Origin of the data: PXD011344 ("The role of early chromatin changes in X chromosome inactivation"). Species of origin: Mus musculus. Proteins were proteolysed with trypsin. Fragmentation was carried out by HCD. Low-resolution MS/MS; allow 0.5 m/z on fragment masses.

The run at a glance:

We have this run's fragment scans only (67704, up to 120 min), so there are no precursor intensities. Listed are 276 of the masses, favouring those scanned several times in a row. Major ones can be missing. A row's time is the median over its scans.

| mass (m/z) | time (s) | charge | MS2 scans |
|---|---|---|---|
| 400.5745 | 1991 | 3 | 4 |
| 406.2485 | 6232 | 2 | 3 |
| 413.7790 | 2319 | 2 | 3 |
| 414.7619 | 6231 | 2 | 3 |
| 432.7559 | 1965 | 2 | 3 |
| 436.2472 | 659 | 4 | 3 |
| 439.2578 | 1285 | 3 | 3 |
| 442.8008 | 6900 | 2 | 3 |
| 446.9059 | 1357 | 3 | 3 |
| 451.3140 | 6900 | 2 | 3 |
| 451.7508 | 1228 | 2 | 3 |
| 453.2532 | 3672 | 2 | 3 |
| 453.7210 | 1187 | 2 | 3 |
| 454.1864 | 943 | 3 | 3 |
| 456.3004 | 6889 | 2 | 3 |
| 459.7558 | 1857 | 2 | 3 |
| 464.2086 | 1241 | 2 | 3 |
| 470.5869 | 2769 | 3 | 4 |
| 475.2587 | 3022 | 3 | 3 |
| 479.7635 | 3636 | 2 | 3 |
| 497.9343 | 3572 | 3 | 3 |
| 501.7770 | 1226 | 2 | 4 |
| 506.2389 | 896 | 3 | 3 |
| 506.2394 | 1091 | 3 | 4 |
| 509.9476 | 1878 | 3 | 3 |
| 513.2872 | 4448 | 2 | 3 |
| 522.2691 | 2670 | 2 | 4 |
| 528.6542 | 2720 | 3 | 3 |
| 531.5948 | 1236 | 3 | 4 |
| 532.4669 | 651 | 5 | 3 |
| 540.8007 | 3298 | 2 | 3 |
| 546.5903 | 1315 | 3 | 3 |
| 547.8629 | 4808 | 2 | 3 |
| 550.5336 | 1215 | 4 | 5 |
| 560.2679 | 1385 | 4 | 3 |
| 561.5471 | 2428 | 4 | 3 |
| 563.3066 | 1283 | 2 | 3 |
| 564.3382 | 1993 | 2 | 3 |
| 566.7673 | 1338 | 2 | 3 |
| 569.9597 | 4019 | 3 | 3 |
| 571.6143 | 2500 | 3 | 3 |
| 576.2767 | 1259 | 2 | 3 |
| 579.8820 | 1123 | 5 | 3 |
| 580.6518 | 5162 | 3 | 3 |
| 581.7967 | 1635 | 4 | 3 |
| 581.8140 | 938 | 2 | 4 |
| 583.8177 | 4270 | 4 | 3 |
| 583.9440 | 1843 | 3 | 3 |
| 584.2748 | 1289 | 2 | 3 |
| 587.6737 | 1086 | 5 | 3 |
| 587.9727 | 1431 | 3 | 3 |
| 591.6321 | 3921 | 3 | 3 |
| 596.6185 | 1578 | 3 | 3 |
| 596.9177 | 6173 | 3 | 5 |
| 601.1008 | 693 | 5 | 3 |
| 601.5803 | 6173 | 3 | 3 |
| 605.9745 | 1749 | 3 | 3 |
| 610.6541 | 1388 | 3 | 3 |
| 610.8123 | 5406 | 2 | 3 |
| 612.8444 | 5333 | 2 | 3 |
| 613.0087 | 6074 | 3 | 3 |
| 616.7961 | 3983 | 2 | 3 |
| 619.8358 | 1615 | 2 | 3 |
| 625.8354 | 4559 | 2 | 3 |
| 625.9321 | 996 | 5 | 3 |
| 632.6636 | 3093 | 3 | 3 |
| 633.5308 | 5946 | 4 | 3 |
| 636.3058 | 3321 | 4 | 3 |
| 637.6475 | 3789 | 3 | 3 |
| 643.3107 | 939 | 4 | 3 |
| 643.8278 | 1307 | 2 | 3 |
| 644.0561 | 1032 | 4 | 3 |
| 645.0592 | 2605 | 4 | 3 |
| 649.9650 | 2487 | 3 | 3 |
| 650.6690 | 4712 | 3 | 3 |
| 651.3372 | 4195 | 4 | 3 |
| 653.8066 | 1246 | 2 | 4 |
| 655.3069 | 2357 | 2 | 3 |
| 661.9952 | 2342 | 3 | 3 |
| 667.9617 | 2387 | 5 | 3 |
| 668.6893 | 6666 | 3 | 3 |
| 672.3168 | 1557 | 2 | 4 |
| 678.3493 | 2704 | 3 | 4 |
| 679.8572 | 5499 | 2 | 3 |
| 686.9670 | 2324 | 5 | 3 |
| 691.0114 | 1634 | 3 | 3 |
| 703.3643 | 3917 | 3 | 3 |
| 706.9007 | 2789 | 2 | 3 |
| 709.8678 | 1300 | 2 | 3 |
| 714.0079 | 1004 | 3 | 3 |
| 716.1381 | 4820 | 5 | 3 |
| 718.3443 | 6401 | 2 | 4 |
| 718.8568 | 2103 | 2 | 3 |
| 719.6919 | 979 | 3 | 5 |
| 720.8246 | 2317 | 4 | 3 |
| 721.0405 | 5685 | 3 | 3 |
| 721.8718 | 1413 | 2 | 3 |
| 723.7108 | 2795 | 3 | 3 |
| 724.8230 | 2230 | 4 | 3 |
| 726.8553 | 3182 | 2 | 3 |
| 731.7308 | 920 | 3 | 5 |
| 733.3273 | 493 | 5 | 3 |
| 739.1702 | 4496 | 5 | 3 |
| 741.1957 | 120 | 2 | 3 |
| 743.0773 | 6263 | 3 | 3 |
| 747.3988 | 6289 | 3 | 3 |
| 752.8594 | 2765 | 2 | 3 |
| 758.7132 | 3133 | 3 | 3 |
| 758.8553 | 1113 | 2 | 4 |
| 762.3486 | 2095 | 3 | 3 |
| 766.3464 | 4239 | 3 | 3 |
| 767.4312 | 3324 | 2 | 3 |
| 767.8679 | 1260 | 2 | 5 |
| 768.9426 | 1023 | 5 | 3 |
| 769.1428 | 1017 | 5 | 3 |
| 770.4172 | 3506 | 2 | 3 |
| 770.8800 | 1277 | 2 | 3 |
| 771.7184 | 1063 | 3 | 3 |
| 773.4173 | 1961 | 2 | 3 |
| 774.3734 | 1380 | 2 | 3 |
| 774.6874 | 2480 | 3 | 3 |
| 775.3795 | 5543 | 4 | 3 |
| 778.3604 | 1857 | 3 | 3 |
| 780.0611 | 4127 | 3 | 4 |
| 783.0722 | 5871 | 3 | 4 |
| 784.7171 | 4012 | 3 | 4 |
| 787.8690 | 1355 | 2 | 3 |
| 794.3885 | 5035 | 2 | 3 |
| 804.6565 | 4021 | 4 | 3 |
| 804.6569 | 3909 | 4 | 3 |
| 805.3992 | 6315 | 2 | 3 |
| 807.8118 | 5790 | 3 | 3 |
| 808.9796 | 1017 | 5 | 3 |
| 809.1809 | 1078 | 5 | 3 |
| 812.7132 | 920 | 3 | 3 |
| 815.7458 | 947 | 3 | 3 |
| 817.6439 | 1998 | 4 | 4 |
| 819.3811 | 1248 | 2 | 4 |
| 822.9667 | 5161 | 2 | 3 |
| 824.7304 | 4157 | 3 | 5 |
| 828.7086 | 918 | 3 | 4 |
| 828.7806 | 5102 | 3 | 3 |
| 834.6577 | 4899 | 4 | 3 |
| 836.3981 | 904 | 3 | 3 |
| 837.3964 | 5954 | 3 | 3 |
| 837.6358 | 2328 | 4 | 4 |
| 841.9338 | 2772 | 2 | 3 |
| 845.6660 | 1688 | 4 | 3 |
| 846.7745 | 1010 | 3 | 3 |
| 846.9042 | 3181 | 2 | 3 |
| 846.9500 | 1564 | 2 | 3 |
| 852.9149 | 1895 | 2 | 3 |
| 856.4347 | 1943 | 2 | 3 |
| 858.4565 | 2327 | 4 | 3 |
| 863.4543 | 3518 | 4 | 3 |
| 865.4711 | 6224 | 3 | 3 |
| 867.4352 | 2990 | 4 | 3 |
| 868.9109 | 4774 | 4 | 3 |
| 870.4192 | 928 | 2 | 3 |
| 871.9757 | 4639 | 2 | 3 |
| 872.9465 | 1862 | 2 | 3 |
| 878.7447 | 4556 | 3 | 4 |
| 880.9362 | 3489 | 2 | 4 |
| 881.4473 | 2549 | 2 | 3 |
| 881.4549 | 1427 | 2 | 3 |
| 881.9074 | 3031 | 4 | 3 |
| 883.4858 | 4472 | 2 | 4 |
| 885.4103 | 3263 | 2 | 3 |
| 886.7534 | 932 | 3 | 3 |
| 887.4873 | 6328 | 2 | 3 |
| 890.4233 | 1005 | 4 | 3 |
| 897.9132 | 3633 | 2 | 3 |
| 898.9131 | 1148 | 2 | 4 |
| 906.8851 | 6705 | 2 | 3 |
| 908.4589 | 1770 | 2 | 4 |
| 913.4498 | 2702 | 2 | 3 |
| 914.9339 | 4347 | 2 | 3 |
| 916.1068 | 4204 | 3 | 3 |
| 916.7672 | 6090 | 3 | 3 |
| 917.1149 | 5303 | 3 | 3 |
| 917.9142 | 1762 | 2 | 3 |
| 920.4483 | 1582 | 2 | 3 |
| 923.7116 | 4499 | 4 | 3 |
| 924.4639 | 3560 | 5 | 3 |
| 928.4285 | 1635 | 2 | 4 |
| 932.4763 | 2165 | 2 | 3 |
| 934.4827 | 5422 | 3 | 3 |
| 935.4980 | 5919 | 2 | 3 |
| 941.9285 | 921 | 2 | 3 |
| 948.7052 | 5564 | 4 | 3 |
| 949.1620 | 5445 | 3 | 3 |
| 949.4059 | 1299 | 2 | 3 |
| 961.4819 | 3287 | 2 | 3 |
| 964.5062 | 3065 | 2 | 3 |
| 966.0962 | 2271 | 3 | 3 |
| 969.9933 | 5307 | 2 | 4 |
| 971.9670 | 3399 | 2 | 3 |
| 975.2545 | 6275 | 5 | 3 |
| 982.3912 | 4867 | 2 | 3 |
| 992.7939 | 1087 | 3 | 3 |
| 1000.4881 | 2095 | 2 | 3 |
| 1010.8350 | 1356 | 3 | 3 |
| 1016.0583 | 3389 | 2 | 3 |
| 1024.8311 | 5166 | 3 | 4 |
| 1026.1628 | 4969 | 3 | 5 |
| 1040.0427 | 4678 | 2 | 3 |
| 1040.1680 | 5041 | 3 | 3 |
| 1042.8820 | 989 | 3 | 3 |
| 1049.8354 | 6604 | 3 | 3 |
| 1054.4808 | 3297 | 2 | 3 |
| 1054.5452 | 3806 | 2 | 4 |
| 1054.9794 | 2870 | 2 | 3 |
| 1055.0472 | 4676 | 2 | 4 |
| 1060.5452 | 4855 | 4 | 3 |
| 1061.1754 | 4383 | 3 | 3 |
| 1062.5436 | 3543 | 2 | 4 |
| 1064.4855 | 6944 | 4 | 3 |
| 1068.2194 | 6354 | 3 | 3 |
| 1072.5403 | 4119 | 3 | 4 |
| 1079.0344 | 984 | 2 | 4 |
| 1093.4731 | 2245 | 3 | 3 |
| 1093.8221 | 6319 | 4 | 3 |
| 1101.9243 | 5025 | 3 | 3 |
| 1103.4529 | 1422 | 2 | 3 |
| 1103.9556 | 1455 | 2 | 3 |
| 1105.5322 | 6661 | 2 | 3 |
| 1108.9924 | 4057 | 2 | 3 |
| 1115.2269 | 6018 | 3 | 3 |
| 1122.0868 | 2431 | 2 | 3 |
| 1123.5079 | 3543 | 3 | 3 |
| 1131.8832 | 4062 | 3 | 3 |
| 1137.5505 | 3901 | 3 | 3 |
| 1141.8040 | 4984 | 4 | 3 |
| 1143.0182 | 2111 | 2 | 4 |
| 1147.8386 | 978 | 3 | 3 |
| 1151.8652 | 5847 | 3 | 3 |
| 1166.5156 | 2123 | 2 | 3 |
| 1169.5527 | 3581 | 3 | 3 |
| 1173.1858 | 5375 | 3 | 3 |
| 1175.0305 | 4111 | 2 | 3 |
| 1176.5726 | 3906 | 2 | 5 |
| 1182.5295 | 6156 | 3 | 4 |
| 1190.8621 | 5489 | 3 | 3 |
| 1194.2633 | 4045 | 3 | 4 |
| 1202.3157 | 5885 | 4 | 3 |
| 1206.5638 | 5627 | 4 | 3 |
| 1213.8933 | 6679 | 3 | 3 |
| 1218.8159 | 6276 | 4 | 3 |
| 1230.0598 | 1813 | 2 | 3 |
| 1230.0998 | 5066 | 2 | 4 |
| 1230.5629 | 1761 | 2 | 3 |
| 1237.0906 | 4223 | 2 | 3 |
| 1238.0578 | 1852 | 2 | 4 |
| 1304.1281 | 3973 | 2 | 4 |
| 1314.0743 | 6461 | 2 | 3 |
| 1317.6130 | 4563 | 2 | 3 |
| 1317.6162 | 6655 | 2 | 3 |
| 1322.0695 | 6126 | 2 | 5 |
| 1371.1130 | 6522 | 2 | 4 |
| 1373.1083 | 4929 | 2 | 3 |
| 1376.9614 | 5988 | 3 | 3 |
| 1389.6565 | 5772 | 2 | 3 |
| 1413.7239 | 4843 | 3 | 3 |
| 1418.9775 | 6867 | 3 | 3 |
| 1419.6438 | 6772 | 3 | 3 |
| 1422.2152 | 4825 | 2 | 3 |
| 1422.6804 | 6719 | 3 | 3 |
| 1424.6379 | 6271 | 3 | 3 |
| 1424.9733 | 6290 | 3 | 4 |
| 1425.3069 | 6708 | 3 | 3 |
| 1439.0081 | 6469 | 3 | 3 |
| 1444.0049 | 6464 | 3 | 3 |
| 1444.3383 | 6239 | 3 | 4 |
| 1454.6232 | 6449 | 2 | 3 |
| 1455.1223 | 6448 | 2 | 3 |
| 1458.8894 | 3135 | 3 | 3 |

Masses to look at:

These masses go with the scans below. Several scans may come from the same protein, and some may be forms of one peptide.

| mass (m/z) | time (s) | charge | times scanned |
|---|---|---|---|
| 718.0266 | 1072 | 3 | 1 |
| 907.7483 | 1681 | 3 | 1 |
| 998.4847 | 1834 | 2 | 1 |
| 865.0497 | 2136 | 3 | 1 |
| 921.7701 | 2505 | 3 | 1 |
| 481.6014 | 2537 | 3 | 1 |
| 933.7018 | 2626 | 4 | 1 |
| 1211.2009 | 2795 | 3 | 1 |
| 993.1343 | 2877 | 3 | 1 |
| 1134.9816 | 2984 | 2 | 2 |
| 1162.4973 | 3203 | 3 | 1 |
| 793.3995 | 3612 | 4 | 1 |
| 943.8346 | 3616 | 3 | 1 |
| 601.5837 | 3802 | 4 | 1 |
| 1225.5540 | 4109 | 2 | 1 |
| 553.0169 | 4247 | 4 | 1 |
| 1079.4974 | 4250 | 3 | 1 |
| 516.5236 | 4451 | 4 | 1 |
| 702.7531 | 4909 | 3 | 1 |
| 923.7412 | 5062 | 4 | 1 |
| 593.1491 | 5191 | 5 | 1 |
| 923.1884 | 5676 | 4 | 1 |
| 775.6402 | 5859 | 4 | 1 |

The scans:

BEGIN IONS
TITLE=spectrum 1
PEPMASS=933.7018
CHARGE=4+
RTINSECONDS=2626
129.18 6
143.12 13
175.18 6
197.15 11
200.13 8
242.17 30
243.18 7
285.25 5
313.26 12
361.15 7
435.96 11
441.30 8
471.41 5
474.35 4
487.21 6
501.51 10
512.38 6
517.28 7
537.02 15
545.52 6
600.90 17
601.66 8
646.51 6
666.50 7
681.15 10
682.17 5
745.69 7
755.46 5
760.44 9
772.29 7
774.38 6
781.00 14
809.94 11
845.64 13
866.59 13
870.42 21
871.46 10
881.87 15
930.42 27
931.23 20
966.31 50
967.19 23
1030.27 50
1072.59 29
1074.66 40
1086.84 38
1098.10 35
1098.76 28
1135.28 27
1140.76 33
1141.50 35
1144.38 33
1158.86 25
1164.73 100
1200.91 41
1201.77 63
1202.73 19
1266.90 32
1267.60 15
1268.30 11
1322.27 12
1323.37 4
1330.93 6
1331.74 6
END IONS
Ranking:
1) AAVAQASRDMAQMNDLQAQIEESNKEKQELQEK (prob. 99%)
From: Unconventional myosin-XVIIIa (Myo18a, Q9JMH9)
Fragment matches: 517.28: y(4), 646.51: y(5), 774.38: y(6), 745.69: y(12)^2, 809.94: y(13)^2, 866.59: y(14)^2, 930.42: y(15)^2, 966.31: y(16)^2, 1030.27: y(17)^2, 1086.84: y(18)^2, 1144.38: y(19)^2, 1266.90: y(21)^2, 1330.93: y(22)^2, 1074.66: y(27)^3, 1098.10: y(28)^3, 1140.76: y(29)^3, 143.12: b(2), 242.17: b(3), 313.26: b(4), 441.30: b(5), 512.38: b(6), 755.46: b(8), 870.42: b(9), 435.96: b(9)^2, 501.51: b(10)^2, 1072.59: b(11), 537.02: b(11)^2, 600.90: b(12)^2, 1331.74: b(13), 666.50: b(13)^2, 781.00: b(15)^2, 129.18: y(1)-H2O, 285.25: a(4), 681.15: y(11)^2 or y(17)-H2O^3, 1200.91: y(20)^2 or b(12), 871.46: b(9) iso1

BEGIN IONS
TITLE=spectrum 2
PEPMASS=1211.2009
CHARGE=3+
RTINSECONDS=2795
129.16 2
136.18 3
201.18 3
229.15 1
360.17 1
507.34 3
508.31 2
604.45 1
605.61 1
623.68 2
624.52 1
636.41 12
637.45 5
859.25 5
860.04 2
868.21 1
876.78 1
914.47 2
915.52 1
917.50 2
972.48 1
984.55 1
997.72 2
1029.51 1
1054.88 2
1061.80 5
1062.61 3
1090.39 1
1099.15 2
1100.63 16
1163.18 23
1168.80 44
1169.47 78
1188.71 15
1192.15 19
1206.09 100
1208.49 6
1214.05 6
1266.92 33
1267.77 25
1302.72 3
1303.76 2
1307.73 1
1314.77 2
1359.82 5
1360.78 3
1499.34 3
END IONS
Ranking:
1) TGYGGGFNERENVEYIEREESDGEYDEFGRK (prob. 90%)
From: Zinc finger Ran-binding domain-containing protein 2 (Zranb2, Q9R020)
Fragment matches: 507.34: y(4), 636.41: y(5), 914.47: y(7), 1100.63: y(9), 1302.72: y(11), 1061.80: y(17)^2, 917.50: y(22)^3, 1266.92: b(22)^2, 1359.82: b(24)^2, 129.16: y(1)-H2O, 136.18: imm Y, 637.45: y(5) iso1, 915.52: y(7) iso1, 1303.76: y(11) iso1

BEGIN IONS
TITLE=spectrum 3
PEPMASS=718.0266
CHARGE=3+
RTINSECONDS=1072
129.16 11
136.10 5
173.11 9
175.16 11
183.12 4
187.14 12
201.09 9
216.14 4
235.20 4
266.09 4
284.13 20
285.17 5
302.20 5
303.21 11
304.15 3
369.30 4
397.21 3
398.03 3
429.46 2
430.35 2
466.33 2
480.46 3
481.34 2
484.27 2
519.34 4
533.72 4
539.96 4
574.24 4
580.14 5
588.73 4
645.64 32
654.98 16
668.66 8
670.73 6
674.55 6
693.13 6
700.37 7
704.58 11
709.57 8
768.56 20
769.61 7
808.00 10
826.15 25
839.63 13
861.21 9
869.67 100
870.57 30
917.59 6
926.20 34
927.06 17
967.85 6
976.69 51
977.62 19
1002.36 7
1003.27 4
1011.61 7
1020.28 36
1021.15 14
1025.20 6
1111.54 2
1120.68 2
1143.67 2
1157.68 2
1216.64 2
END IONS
Ranking:
1) LSTLSDQVNQRDFESEKR (prob. 99%)
From: Unconventional myosin-XVIIIa (Myo18a, Q9JMH9)
Fragment matches: 175.16: y(1), 303.21: y(2), 519.34: y(4), 533.72: y(8)^2, 654.98: y(10)^2, 704.58: y(11)^2, 768.56: y(12)^2, 826.15: y(13)^2, 869.67: y(14)^2, 926.20: y(15)^2, 976.69: y(16)^2, 1020.28: y(17)^2, 201.09: b(2), 302.20: b(3), 861.21: b(15)^2, 183.12: b(2)-H2O, 284.13: b(3)-H2O, 397.21: b(4)-H2O, 484.27: b(5)-H2O, 173.11: a(2)

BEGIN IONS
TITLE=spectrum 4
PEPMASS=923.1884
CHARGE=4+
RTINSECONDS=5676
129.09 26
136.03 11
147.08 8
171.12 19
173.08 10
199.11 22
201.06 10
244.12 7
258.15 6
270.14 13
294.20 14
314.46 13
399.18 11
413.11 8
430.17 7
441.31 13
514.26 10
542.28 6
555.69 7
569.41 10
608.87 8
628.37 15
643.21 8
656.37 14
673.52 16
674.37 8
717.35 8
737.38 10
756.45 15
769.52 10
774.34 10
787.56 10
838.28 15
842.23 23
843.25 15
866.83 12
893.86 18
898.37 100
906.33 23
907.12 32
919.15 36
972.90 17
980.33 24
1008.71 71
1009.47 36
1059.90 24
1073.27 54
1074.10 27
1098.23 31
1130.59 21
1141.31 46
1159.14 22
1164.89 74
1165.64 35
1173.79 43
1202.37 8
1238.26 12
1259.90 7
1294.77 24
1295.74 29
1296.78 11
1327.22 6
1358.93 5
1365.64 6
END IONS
Ranking:
1) TPAEDEMSLKNESLEGFEGNEDLQKELSQFFK (prob. 99%)
From: ALMS1, centrosome and basal body associated (Alms1, A0A1D5RMI8)
Fragment matches: 147.08: y(1), 294.20: y(2), 441.31: y(3), 569.41: y(4), 656.37: y(5), 769.52: y(6), 898.37: y(7), 842.23: y(14)^2, 980.33: y(16)^2, 1008.71: y(17)^2, 1073.27: y(18)^2, 1294.77: y(22)^2, 1358.93: y(23)^2, 972.90: y(25)^3, 1059.90: y(27)^3, 1098.23: y(28)^3, 1141.31: y(29)^3, 1164.89: y(30)^3, 199.11: b(2), 270.14: b(3), 399.18: b(4), 514.26: b(5), 643.21: b(6), 774.34: b(7), 608.87: b(11)^2, 673.52: b(12)^2, 838.28: b(15)^2, 866.83: b(16)^2, 129.09: y(1)-H2O, 1365.64: y(11)-NH3, 171.12: a(2), 756.45: y(12)^2 or b(7)-H2O, 906.33: y(23)^3 or y(15)^2

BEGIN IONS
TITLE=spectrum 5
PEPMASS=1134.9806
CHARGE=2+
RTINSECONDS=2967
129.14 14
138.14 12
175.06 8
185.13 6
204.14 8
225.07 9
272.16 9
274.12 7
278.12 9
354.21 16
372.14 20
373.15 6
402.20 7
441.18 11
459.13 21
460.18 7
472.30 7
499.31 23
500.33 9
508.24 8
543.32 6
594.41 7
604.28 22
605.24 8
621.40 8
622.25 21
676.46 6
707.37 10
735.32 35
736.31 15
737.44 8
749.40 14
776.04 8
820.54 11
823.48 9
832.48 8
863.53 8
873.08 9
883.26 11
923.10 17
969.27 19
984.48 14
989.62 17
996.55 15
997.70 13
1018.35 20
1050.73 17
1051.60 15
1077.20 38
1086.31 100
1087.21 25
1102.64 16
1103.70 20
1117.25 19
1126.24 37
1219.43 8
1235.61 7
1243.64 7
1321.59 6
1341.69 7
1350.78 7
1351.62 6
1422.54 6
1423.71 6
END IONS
Ranking:
1) FSHSYLS[Phospho]DSDTEAKLTETSA (prob. 95%)
From: Unconventional myosin-XVIIIa (Myo18a, Q9JMH9)
Fragment matches: 278.12: y(3), 508.24: y(5), 621.40: y(6), 749.40: y(7), 820.54: y(8), 372.14: b(3), 459.13: b(4), 622.25: b(5), 735.32: b(6), 1219.43: b(10), 996.55: b(17)^2, 1235.61: y(12)-NH3, 354.21: b(3)-H2O, 441.18: b(4)-H2O, 604.28: b(5)-H2O, 676.46: b(12)-H3PO4^2, 1422.54: b(13)-H3PO4, 776.04: b(14)-H3PO4^2, 832.48: b(15)-H3PO4^2, 707.37: a(6), 1086.31: precursor-H3PO4^2, 1126.24: precursor-H2O^2, 373.15: b(3) iso1, 460.18: b(4) iso1, 736.31: b(6) iso1, 1423.71: b(13)-H3PO4 iso1

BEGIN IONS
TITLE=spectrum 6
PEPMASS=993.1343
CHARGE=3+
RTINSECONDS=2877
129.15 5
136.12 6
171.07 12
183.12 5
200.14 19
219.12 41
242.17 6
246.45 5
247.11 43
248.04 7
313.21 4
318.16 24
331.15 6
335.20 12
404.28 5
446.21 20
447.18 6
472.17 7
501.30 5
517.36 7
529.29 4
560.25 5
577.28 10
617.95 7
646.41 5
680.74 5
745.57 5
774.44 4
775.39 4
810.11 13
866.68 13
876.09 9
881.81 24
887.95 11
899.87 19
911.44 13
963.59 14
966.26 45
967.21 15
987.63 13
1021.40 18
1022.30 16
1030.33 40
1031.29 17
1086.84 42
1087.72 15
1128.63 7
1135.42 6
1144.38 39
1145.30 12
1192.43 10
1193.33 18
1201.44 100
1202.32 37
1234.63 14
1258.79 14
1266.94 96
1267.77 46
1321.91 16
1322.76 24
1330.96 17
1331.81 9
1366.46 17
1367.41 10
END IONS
Compared with scan 1, this peptide measures about 754.40 Da lighter. Shared peaks include scan 1's y(13)^2, y(14)^2, y(16)^2, y(17)^2, y(18)^2, y(19)^2, y(21)^2 and y(22)^2. Shifted by that mass: that scan's b(11) to 318.16 (b(3) here), b(13) to 577.28 (b(5) here).
Ranking:
1) DMAQMNDLQAQIEESNKEKQELQEK (prob. 99%)
From: Unconventional myosin-XVIIIa (Myo18a, Q9JMH9)
Fragment matches: 404.28: y(3), 517.36: y(4), 646.41: y(5), 774.44: y(6), 745.57: y(12)^2, 810.11: y(13)^2, 866.68: y(14)^2, 966.26: y(16)^2, 1030.33: y(17)^2, 1086.84: y(18)^2, 1144.38: y(19)^2, 1201.44: y(20)^2, 1266.94: y(21)^2, 1330.96: y(22)^2, 1366.46: y(23)^2, 911.44: y(23)^3, 247.11: b(2), 318.16: b(3), 446.21: b(4), 577.28: b(5), 129.15: y(1)-H2O, 1321.91: y(22)-H2O^2, 560.25: b(5)-NH3, 219.12: a(2), 447.18: b(4) iso1

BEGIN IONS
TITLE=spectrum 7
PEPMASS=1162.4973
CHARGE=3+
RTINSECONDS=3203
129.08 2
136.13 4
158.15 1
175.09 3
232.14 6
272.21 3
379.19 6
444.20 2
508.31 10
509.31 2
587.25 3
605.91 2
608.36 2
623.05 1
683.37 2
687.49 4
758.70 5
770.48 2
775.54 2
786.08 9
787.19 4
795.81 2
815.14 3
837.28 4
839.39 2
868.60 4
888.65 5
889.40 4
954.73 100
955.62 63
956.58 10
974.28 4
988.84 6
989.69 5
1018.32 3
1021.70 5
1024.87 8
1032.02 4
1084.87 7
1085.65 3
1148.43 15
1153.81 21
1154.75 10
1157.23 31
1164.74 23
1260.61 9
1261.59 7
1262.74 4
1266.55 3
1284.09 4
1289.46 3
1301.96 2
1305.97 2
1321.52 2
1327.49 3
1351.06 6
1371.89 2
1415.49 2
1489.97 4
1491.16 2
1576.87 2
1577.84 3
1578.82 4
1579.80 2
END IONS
Ranking:
1) TGYGGGFNERENVEYIEREESDGE[Dehydrated]YDEFGR (prob. 20%)
2) TGYGGGFNERENVEYIEREESDGEYD[Dehydrated]EFGR (prob. 10%)
From: Zinc finger Ran-binding domain-containing protein 2 (Zranb2, Q9R020), if the peptide is right
Fragment matches (first sequence): 175.09: y(1), 232.14: y(2), 508.31: y(4), 786.08: y(13)^2, 1301.96: y(21)^2, 1266.55: b(22)^2, 1351.06: b(24)^2, 954.73: b(25)^3, 136.13: imm Y, 509.31: y(4) iso1

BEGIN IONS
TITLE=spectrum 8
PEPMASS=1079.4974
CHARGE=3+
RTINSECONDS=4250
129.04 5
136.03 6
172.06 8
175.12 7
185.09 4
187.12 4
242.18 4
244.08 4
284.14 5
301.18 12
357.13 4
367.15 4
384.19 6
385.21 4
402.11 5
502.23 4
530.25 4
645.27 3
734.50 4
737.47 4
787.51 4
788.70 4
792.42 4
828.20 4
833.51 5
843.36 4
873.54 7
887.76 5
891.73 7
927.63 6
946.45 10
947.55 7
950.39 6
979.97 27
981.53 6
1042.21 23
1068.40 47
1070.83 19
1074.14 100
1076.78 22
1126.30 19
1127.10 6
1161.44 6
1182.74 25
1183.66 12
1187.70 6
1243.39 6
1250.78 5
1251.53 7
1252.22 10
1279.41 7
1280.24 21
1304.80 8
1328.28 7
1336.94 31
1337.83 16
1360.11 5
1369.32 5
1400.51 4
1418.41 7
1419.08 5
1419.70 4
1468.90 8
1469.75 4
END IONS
Ranking:
1) NGETYNGHLVSCDNWM[Oxidation]NINLREVICTS[Dehydrated]R (prob. 20%)
2) NGETYNGHLVSCDNWM[Oxidation]NINLRE[Dehydrated]VICTSR (prob. 10%)
3) NGETYNGHLVSCDNWM[Oxidation]NINLREVICT[Dehydrated]SR (prob. 5%)
From: U6 snRNA-associated Sm-like protein LSm4 (Lsm4, Q9QXA5), if the peptide is right
Fragment matches (first sequence): 175.12: y(1), 244.08: y(2), 981.53: y(16)^2, 1076.78: y(18)^2, 1126.30: y(19)^2, 1182.74: y(20)^2, 1336.94: y(23)^2, 1418.41: y(24)^2, 1468.90: y(25)^2, 172.06: b(2), 301.18: b(3), 402.11: b(4), 873.54: b(8), 284.14: b(3)-NH3, 384.19: b(4)-H2O, 1068.40: b(10)-NH3 or y(18)-NH3^2, 136.03: imm Y

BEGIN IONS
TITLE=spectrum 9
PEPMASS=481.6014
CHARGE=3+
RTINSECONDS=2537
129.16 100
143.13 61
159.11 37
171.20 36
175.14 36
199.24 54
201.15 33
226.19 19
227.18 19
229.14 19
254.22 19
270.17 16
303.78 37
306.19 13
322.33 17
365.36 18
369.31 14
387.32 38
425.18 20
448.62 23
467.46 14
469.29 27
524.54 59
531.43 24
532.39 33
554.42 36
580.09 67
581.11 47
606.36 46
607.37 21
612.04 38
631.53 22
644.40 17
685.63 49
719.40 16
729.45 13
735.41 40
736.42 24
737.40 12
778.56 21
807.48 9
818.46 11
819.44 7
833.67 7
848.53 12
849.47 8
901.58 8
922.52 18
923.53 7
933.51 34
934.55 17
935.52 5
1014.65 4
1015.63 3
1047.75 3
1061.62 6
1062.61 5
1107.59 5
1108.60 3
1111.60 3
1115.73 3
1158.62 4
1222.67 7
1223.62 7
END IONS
Ranking:
1) VANPKDVIHFFR (prob. 99%)
From: Double-strand break repair protein MRE11 (Mre11, Q61216)
Fragment matches: 175.14: y(1), 322.33: y(2), 469.29: y(3), 606.36: y(4), 303.78: y(4)^2, 719.40: y(5), 818.46: y(6), 933.51: y(7), 467.46: y(7)^2, 1061.62: y(8), 531.43: y(8)^2, 1158.62: y(9), 580.09: y(9)^2, 387.32: y(9)^3, 425.18: y(10)^3, 448.62: y(11)^3, 171.20: b(2), 143.13: a(2), 819.44: y(6) iso1, 934.55: y(7) iso1, 1062.61: y(8) iso1

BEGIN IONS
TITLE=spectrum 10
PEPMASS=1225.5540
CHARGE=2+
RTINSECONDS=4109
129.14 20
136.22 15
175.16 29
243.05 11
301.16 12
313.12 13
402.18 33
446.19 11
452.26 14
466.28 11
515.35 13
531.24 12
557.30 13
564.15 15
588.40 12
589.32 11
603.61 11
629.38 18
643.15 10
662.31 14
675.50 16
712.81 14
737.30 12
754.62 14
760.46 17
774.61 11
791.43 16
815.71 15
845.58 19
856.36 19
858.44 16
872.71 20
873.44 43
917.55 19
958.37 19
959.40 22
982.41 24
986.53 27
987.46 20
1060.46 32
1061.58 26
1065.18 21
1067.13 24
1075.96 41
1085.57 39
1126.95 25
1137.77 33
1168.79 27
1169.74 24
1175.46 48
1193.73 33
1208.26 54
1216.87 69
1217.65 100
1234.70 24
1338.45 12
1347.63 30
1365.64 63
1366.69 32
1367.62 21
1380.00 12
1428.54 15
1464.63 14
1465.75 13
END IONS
Ranking:
1) NGETYNGHLVSCDNWMNINLR (prob. 99%)
From: U6 snRNA-associated Sm-like protein LSm4 (Lsm4, Q9QXA5)
Fragment matches: 175.16: y(1), 515.35: y(4), 629.38: y(5), 760.46: y(6), 1060.46: y(8), 1175.46: y(9), 1365.64: y(11), 1464.63: y(12), 1075.96: y(18)^2, 1168.79: y(20)^2, 301.16: b(3), 873.44: b(8), 986.53: b(9), 1085.57: b(10), 662.31: b(6)-NH3, 856.36: b(8)-NH3, 958.37: a(9), 402.18: y(3) or b(4), 1216.87: precursor-H2O^2, 136.22: imm Y, 987.46: b(9) iso1, 1061.58: y(8) iso1, 1366.69: y(11) iso1, 1465.75: y(12) iso1

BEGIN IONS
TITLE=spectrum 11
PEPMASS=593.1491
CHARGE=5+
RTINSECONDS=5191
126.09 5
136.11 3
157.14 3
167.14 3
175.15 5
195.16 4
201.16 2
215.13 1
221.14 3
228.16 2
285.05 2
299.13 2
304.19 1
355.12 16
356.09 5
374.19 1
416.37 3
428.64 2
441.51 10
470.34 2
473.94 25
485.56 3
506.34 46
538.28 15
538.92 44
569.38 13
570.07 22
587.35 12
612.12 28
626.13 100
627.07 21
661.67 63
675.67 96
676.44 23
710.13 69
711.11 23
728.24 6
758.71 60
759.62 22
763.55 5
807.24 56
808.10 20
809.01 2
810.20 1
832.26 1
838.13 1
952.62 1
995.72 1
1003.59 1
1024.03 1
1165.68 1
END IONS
Ranking:
1) RFPADLRLPALVPPPPPALRELELQR (prob. 99%)
From: Unconventional myosin-XVIIIa (Myo18a, Q9JMH9)
Fragment matches: 175.15: y(1), 416.37: y(3), 661.67: y(11)^2, 710.13: y(12)^2, 758.71: y(13)^2, 506.34: y(13)^3, 807.24: y(14)^2, 538.28: y(14)^3, 304.19: b(2), 587.35: b(5), 428.64: b(7)^2, 485.56: b(8)^2, 626.13: b(11)^2, 675.67: b(12)^2, 157.14: y(1)-H2O, 763.55: b(14)-H2O^2, 569.38: b(10)^2 or b(5)-H2O

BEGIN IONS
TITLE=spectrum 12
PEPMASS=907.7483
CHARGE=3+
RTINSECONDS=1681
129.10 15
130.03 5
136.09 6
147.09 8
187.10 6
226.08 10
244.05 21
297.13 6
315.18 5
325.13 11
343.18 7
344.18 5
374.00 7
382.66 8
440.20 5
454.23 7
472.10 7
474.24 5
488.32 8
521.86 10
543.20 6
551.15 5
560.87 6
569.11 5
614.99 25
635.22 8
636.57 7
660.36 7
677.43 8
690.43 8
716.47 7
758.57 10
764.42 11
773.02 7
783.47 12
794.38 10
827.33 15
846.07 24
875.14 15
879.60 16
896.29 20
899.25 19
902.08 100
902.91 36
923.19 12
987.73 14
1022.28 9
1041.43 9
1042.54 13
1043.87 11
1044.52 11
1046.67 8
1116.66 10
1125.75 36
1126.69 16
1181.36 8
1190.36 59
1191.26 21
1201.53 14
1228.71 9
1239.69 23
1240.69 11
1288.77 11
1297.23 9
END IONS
Ranking:
1) ENVEYIEREESDGEYDEFGRKK (prob. 99%)
From: Zinc finger Ran-binding domain-containing protein 2 (Zranb2, Q9R020)
Fragment matches: 147.09: y(1), 488.32: y(4), 764.42: y(6), 382.66: y(6)^2, 879.60: y(7), 440.20: y(7)^2, 1042.54: y(8), 521.86: y(8)^2, 1228.71: y(10), 614.99: y(10)^2, 923.19: y(15)^2, 987.73: y(16)^2, 1125.75: y(18)^2, 1190.36: y(19)^2, 1239.69: y(20)^2, 244.05: b(2), 343.18: b(3), 472.10: b(4), 635.22: b(5), 129.10: y(1)-H2O, 1116.66: y(18)-H2O^2, 226.08: b(2)-H2O, 325.13: b(3)-H2O, 454.23: b(4)-H2O, 315.18: a(3), 1043.87: b(17)^2 or y(17)^2, 902.08: precursor-H2O^3, 136.09: imm Y

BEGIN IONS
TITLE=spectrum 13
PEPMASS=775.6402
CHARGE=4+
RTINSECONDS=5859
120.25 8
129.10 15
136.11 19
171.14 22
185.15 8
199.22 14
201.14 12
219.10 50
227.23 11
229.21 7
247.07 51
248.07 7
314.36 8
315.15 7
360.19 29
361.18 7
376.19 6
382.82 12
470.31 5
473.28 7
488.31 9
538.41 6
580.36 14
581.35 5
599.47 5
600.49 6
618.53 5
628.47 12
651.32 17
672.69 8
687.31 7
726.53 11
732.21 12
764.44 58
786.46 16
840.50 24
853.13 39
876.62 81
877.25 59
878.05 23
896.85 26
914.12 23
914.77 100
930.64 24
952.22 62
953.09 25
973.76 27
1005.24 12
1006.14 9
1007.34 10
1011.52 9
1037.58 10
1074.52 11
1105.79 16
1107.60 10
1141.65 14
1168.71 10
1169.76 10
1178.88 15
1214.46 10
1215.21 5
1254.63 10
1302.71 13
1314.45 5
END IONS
Ranking:
1) DMLLAEAFSLKQQMEEKDLDIAGFTQK (prob. 99%)
From: Unconventional myosin-XVIIIa (Myo18a, Q9JMH9)
Fragment matches: 376.19: y(3), 580.36: y(5), 651.32: y(6), 764.44: y(7), 382.82: y(7)^2, 1107.60: y(10), 618.53: y(11)^2, 877.25: y(15)^2, 1005.24: y(17)^2, 1178.88: y(20)^2, 786.46: y(20)^3, 1214.46: y(21)^2, 853.13: y(22)^3, 1314.45: y(23)^2, 914.12: y(24)^3, 952.22: y(25)^3, 247.07: b(2), 360.19: b(3), 473.28: b(4), 1168.71: b(20)^2, 129.10: y(1)-H2O, 229.21: b(2)-H2O, 219.10: a(2), 120.25: imm F, 361.18: b(3) iso1, 581.35: y(5) iso1

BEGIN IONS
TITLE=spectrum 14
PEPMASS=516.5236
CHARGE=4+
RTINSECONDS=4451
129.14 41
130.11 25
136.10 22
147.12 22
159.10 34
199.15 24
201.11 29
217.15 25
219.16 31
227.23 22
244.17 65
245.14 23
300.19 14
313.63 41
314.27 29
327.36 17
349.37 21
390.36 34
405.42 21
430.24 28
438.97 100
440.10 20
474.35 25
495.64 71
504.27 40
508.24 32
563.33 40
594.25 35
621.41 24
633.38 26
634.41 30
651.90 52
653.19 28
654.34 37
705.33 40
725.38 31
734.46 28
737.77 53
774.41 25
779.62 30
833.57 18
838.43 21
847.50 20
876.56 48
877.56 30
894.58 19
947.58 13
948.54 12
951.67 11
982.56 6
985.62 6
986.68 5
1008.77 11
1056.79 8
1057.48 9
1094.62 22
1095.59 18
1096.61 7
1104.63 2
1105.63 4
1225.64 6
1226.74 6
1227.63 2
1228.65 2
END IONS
Ranking:
1) MSAHNLALMFAPHVLWPK (prob. 99%)
From: Rho GTPase-activating protein 19 (Arhgap19, Q8BRH3)
Fragment matches: 147.12: y(1), 244.17: y(2), 430.24: y(3), 779.62: y(6), 390.36: y(6)^2, 876.56: y(7), 438.97: y(7)^2, 947.58: y(8), 474.35: y(8)^2, 1094.62: y(9), 1225.64: y(10), 705.33: y(12)^2, 219.16: b(2), 654.34: b(6), 725.38: b(7), 838.43: b(8), 594.25: b(11)^2, 129.14: y(1)-H2O, 227.23: y(2)-NH3, 201.11: b(2)-H2O, 159.10: imm W, 877.56: y(7) iso1, 1095.59: y(9) iso1, 1226.74: y(10) iso1

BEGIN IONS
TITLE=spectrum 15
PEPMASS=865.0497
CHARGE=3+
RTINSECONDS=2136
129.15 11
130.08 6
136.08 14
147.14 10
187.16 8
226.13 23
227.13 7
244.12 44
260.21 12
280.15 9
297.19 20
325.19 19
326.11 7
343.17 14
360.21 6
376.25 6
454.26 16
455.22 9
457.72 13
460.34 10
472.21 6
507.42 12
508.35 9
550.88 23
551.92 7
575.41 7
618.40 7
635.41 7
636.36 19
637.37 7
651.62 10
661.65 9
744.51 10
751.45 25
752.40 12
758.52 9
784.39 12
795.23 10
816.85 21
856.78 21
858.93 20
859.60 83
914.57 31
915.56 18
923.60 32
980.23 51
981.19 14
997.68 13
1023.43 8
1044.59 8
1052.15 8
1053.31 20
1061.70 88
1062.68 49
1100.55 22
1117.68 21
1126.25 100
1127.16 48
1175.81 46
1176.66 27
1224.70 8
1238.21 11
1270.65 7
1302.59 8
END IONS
Compared with scan 12, the neutral mass is about 128.10 Da lighter. Recurring here: scan 12's b(2), b(3), b(4), b(5) and y(1). Shifted by that mass, divided by the ion's charge: that scan's y(4) to 360.21 (y(3) here), y(6) to 636.36 (y(5) here), y(7) to 751.45 (y(6) here), y(7)^2 to 376.25 (y(6)^2 here), y(8) to 914.57 (y(7) here).
Ranking:
1) ENVEYIEREESDGEYDEFGRK (prob. 99%)
From: Zinc finger Ran-binding domain-containing protein 2 (Zranb2, Q9R020)
Fragment matches: 147.14: y(1), 360.21: y(3), 507.42: y(4), 636.36: y(5), 751.45: y(6), 376.25: y(6)^2, 914.57: y(7), 457.72: y(7)^2, 1100.55: y(9), 550.88: y(9)^2, 1302.59: y(11), 858.93: y(14)^2, 923.60: y(15)^2, 980.23: y(16)^2, 1061.70: y(17)^2, 1126.25: y(18)^2, 1175.81: y(19)^2, 784.39: y(19)^3, 244.12: b(2), 343.17: b(3), 472.21: b(4), 635.41: b(5), 1117.68: b(18)^2, 129.15: y(1)-H2O, 618.40: y(5)-H2O, 226.13: b(2)-H2O, 325.19: b(3)-H2O, 454.26: b(4)-H2O, 136.08: imm Y, 752.40: y(6) iso1, 915.56: y(7) iso1

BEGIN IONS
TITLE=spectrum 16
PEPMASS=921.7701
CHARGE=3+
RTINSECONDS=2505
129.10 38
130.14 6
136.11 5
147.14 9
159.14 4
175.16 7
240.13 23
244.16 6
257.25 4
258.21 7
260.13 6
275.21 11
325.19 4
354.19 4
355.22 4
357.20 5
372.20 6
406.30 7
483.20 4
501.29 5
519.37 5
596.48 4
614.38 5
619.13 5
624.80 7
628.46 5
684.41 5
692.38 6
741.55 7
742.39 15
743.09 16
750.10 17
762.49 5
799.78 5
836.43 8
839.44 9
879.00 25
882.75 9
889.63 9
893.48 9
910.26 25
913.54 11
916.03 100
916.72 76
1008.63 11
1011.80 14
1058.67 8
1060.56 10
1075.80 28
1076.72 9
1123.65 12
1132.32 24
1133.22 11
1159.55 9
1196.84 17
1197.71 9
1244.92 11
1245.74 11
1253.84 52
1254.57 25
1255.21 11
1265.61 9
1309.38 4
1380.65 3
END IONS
Ranking:
1) EKNEIQNRLEEDQEDMNELMKK (prob. 99%)
From: Unconventional myosin-XVIIIa (Myo18a, Q9JMH9)
Fragment matches: 147.14: y(1), 275.21: y(2), 406.30: y(3), 519.37: y(4), 260.13: y(4)^2, 762.49: y(6), 893.48: y(7), 1008.63: y(8), 1265.61: y(10), 1380.65: y(11), 1011.80: y(16)^2, 1075.80: y(17)^2, 1132.32: y(18)^2, 1196.84: y(19)^2, 1253.84: y(20)^2, 836.43: y(20)^3, 372.20: b(3), 614.38: b(5), 742.39: b(6), 1254.57: b(10), 692.38: b(11)^2, 750.10: b(12)^2, 1058.67: b(17)^2, 129.10: y(1)-H2O, 257.25: y(2)-H2O, 240.13: b(2)-H2O, 354.19: b(3)-H2O, 483.20: b(4)-H2O, 839.44: b(7)-NH3, 1244.92: b(20)^2 or y(20)-H2O^2, 916.03: precursor-H2O^3

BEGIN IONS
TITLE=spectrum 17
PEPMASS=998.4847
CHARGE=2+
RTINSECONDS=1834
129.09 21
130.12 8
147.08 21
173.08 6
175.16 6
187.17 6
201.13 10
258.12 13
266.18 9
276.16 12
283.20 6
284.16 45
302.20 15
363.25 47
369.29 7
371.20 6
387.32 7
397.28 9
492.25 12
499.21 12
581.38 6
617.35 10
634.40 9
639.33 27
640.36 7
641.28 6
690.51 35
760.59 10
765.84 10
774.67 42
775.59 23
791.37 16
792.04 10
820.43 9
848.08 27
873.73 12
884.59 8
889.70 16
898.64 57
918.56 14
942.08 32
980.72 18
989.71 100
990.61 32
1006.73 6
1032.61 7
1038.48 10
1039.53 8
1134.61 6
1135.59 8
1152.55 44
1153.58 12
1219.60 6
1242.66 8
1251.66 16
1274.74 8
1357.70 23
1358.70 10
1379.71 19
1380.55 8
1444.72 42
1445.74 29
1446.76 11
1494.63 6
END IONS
Relative to scan 3, this peptide measures about 156.10 Da lighter. The peaks in common include scan 3's b(2) and b(3). Shifted by that mass, divided by the ion's charge: that scan's y(2) to 147.08 (y(1) here), y(4) to 363.25 (y(3) here), y(12)^2 to 690.51 (y(11)^2 here), y(14)^2 to 791.37 (y(13)^2 here), y(15)^2 to 848.08 (y(14)^2 here).
Ranking:
1) LSTLSDQVNQRDFESEK (prob. 99%)
From: Unconventional myosin-XVIIIa (Myo18a, Q9JMH9)
Fragment matches: 147.08: y(1), 276.16: y(2), 363.25: y(3), 492.25: y(4), 639.33: y(5), 1038.48: y(8), 1152.55: y(9), 1251.66: y(10), 1379.71: y(11), 690.51: y(11)^2, 1494.63: y(12), 791.37: y(13)^2, 848.08: y(14)^2, 898.64: y(15)^2, 942.08: y(16)^2, 201.13: b(2), 302.20: b(3), 617.35: b(6), 1242.66: b(11), 1357.70: b(12), 129.09: y(1)-H2O, 258.12: y(2)-H2O, 1134.61: y(9)-H2O, 1135.59: y(9)-NH3, 284.16: b(3)-H2O, 397.28: b(4)-H2O, 173.08: a(2), 387.32: a(4), 989.71: precursor-H2O^2, 640.36: y(5) iso1, 1153.58: y(9) iso1, 1358.70: b(12) iso1, 1380.55: y(11) iso1

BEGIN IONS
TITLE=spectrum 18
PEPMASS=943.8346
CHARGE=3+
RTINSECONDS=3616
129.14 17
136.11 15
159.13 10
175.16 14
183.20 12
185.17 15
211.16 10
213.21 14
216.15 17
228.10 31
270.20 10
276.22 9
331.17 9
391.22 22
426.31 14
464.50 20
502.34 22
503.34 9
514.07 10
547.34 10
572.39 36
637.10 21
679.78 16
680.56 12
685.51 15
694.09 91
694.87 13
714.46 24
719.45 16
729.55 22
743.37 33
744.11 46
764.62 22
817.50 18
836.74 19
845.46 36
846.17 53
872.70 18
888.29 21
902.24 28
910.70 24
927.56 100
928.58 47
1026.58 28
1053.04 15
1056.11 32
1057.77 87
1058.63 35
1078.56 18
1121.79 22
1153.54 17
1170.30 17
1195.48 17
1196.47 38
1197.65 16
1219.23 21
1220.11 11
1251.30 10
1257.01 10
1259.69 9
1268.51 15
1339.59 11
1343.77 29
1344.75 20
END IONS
Ranking:
1) TELHLNHLAEN[Deamidated]NVFGIVPLSKPEEK (prob. 40%)
2) TELHLNHLAENN[Deamidated]VFGIVPLSKPEEK (prob. 35%)
From: Unconventional myosin-XVIIIa (Myo18a, Q9JMH9), if the peptide is right
Fragment matches (first sequence): 276.22: y(2), 502.34: y(4), 927.56: y(8), 464.50: y(8)^2, 1026.58: y(9), 1343.77: y(12), 836.74: y(15)^2, 845.46: b(7), 694.09: b(12)^2, 744.11: b(13)^2, 846.17: b(15)^2, 129.14: y(1)-H2O, 685.51: b(12)-H2O^2, 817.50: b(14)^2 or a(7), 503.34: y(4) iso1, 928.58: y(8) iso1, 1344.75: y(12) iso1

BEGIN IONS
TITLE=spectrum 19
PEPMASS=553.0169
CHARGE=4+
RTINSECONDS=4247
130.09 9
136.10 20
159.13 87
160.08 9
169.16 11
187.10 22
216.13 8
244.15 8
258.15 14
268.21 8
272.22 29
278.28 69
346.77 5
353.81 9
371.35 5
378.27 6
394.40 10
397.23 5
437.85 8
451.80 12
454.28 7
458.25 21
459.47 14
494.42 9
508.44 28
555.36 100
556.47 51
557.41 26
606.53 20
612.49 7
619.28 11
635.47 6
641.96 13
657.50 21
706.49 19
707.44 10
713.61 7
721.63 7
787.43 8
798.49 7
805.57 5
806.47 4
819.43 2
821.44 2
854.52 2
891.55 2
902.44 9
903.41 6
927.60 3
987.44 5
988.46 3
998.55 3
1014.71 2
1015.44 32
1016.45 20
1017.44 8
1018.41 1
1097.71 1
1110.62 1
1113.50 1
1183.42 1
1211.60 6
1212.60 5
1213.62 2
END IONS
Ranking:
1) MHFVHCFLPVAEGWPGEPR (prob. 99%)
From: Unconventional myosin-XVIIIa (Myo18a, Q9JMH9)
Fragment matches: 272.22: y(2), 458.25: y(4), 555.36: y(5), 278.28: y(5)^2, 371.35: y(6)^2, 798.49: y(7), 927.60: y(8), 998.55: y(9), 1097.71: y(10), 258.15: b(4)^2, 378.27: b(6)^2, 902.44: b(7), 451.80: b(7)^2, 1015.44: b(8), 508.44: b(8)^2, 1211.60: b(10), 606.53: b(10)^2, 641.96: b(11)^2, 706.49: b(12)^2, 159.13: imm W, 903.41: b(7) iso1, 1016.45: b(8) iso1, 1212.60: b(10) iso1

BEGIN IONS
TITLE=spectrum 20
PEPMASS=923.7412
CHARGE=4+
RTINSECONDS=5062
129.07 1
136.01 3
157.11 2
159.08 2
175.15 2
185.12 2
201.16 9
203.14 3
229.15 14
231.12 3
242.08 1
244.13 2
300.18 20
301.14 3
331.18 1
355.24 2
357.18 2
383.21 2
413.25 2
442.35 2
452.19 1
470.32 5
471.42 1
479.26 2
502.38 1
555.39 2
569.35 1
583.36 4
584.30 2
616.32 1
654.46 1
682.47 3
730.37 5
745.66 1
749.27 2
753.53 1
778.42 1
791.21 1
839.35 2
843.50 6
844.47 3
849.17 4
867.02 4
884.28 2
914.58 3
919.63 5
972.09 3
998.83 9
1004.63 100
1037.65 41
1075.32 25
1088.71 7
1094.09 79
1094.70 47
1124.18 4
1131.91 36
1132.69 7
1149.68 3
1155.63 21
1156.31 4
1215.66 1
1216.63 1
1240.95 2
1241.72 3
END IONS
Ranking:
1) DLALGLVPGDRLVEINGQNVENKSRDEIVEMIR (prob. 90%)
From: Unconventional myosin-XVIIIa (Myo18a, Q9JMH9)
Fragment matches: 175.15: y(1), 1004.63: y(8), 1075.32: y(28)^3, 1094.09: y(29)^3, 1131.91: y(30)^3, 1155.63: y(31)^3, 229.15: b(2), 300.18: b(3), 413.25: b(4), 470.32: b(5), 583.36: b(6), 682.47: b(7), 867.02: b(17)^2, 1037.65: b(20)^2, 201.16: a(2), 471.42: b(5) iso1

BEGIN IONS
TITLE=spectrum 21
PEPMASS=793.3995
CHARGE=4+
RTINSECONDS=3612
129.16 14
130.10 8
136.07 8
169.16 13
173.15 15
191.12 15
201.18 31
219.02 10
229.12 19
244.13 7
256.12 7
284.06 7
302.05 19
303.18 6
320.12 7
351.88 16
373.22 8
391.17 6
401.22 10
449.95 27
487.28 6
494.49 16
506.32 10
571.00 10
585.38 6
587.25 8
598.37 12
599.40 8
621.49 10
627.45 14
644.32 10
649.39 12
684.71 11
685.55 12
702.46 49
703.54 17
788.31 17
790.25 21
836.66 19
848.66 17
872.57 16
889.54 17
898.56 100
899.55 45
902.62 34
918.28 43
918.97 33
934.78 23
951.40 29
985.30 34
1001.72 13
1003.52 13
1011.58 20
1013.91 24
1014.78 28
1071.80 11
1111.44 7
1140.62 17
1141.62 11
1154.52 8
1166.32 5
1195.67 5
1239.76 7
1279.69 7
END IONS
Ranking:
1) MSTVSEVRIPAQENEMEVELPVPTNSRK (prob. 99%)
From: Kinesin-like protein KIF2C (Kif2c, Q922S8)
Fragment matches: 702.46: y(6), 351.88: y(6)^2, 898.56: y(8), 449.95: y(8)^2, 1011.58: y(9), 1140.62: y(10), 571.00: y(10)^2, 1239.76: y(11), 918.28: y(24)^3, 951.40: y(25)^3, 985.30: y(26)^3, 1013.91: y(27)^3, 219.02: b(2), 320.12: b(3), 506.32: b(5), 1003.52: b(9), 836.66: b(15)^2, 129.16: y(1)-H2O, 373.22: y(3)-NH3, 487.28: y(4)-NH3, 587.25: y(5)-H2O, 201.18: b(2)-H2O, 302.05: b(3)-H2O, 1154.52: b(11)-NH3, 1071.80: b(19)-H2O^2, 191.12: a(2), 391.17: a(4), 401.22: b(4)-H2O or y(7)^2, 703.54: y(6) iso1, 899.55: y(8) iso1, 1141.62: y(10) iso1

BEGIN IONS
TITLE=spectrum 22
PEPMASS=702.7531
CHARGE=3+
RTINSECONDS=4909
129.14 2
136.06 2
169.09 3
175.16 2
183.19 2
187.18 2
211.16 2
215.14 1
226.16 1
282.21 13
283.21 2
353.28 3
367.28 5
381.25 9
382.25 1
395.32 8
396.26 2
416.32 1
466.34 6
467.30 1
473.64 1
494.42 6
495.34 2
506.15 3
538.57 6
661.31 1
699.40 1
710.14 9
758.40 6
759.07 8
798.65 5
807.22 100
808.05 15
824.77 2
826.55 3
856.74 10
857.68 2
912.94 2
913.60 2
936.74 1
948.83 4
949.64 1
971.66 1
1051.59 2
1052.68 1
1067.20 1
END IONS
Against scan 11, this peptide measures about 855.47 Da lighter. The peaks in common include scan 11's y(12)^2, y(13)^2, y(13)^3, y(14)^2 and y(14)^3.
Ranking:
1) LPALVPPPPPALRELELQR (prob. 99%)
From: Unconventional myosin-XVIIIa (Myo18a, Q9JMH9)
Fragment matches: 710.14: y(12)^2, 758.40: y(13)^2, 506.15: y(13)^3, 807.22: y(14)^2, 538.57: y(14)^3, 856.74: y(15)^2, 948.83: y(17)^2, 282.21: b(3), 395.32: b(4), 494.42: b(5), 367.28: a(4), 466.34: a(5), 396.26: b(4) iso1, 495.34: b(5) iso1

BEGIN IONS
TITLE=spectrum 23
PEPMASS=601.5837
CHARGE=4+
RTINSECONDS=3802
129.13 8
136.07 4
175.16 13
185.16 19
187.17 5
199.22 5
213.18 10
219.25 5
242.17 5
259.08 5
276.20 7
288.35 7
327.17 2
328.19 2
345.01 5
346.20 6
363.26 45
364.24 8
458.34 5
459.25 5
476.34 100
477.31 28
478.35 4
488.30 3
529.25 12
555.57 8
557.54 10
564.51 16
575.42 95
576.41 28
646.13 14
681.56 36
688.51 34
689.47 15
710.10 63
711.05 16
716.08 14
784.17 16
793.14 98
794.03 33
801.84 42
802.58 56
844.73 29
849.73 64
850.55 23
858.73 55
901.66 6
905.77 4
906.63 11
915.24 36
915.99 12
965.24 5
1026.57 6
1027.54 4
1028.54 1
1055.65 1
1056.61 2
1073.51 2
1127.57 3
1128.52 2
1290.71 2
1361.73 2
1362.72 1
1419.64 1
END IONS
Ranking:
1) QRYGASLLHTYAGPSLLVLSTR (prob. 99%)
From: Unconventional myosin-XVIIIa (Myo18a, Q9JMH9)
Fragment matches: 175.16: y(1), 276.20: y(2), 363.26: y(3), 476.34: y(4), 575.42: y(5), 288.35: y(5)^2, 688.51: y(6), 345.01: y(6)^2, 557.54: y(11)^2, 1026.57: b(9), 1127.57: b(10), 564.51: b(10)^2, 1290.71: b(11), 646.13: b(11)^2, 1361.73: b(12), 681.56: b(12)^2, 710.10: b(13)^2, 801.84: b(15)^2, 858.73: b(16)^2, 915.24: b(17)^2, 346.20: y(3)-NH3, 458.34: y(4)-H2O, 459.25: y(4)-NH3, 905.77: y(17)-H2O^2, 488.30: b(4)-NH3, 555.57: b(10)-H2O^2, 793.14: b(15)-H2O^2, 849.73: b(16)-H2O^2, 136.07: imm Y, 364.24: y(3) iso1, 477.31: y(4) iso1, 1027.54: b(9) iso1, 1128.52: b(10) iso1, 1362.72: b(12) iso1

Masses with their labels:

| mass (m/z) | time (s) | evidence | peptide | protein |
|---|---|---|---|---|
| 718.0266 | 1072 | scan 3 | LSTLSDQVNQRDFESEKR | Myo18a |
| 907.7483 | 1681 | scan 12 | ENVEYIEREESDGEYDEFGRKK | Zranb2 |
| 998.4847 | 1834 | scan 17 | LSTLSDQVNQRDFESEK | Myo18a |
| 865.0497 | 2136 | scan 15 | ENVEYIEREESDGEYDEFGRK | Zranb2 |
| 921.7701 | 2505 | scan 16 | EKNEIQNRLEEDQEDMNELMKK | Myo18a |
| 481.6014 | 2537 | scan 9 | VANPKDVIHFFR | Mre11 |
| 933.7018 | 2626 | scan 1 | AAVAQASRDMAQMNDLQAQIEESNKEKQELQEK | Myo18a |
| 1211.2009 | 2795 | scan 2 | TGYGGGFNERENVEYIEREESDGEYDEFGRK | Zranb2 |
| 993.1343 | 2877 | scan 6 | DMAQMNDLQAQIEESNKEKQELQEK | Myo18a |
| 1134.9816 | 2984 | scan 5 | FSHSYLS[Phospho]DSDTEAKLTETSA | Myo18a |
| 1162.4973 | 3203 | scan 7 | TGYGGGFNERENVEYIEREESDGE[Dehydrated]YDEFGR (only a guess) | Zranb2, if the peptide is right |
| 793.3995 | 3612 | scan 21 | MSTVSEVRIPAQENEMEVELPVPTNSRK | Kif2c |
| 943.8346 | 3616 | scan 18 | TELHLNHLAEN[Deamidated]NVFGIVPLSKPEEK (only a guess) | Myo18a, if the peptide is right |
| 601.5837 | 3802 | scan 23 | QRYGASLLHTYAGPSLLVLSTR | Myo18a |
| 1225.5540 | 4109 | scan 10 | NGETYNGHLVSCDNWMNINLR | Lsm4 |
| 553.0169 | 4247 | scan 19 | MHFVHCFLPVAEGWPGEPR | Myo18a |
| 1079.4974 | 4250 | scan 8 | NGETYNGHLVSCDNWM[Oxidation]NINLREVICTS[Dehydrated]R (only a guess) | Lsm4, if the peptide is right |
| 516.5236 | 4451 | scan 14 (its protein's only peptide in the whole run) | MSAHNLALMFAPHVLWPK | Arhgap19 (rests on one peptide) |
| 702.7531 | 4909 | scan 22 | LPALVPPPPPALRELELQR | Myo18a |
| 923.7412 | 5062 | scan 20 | DLALGLVPGDRLVEINGQNVENKSRDEIVEMIR | Myo18a |
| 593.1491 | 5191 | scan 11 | RFPADLRLPALVPPPPPALRELELQR | Myo18a |
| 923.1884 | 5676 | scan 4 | TPAEDEMSLKNESLEGFEGNEDLQKELSQFFK | Alms1 |
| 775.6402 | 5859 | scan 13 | DMLLAEAFSLKQQMEEKDLDIAGFTQK | Myo18a |

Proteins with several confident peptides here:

- Scans 1, 3, 5, 6, 11, 13, 16, 17, 19, 20, 22 and 23: 12 peptides of Unconventional myosin-XVIIIa (Myo18a, Q9JMH9). These scans cover residues 200-225, 265-297, 427-448, 1037-1055, 1485-1511, 1632-1649, 1736-1757, 1760-1792 and 2031-2050 of its 2050 residues. Scan 18 may belong here too.
- Scans 2, 12 and 15: 3 peptides of Zinc finger Ran-binding domain-containing protein 2 (Zranb2, Q9R020). These scans cover residues 100-131 of its 330 residues. Scan 7 may belong here too.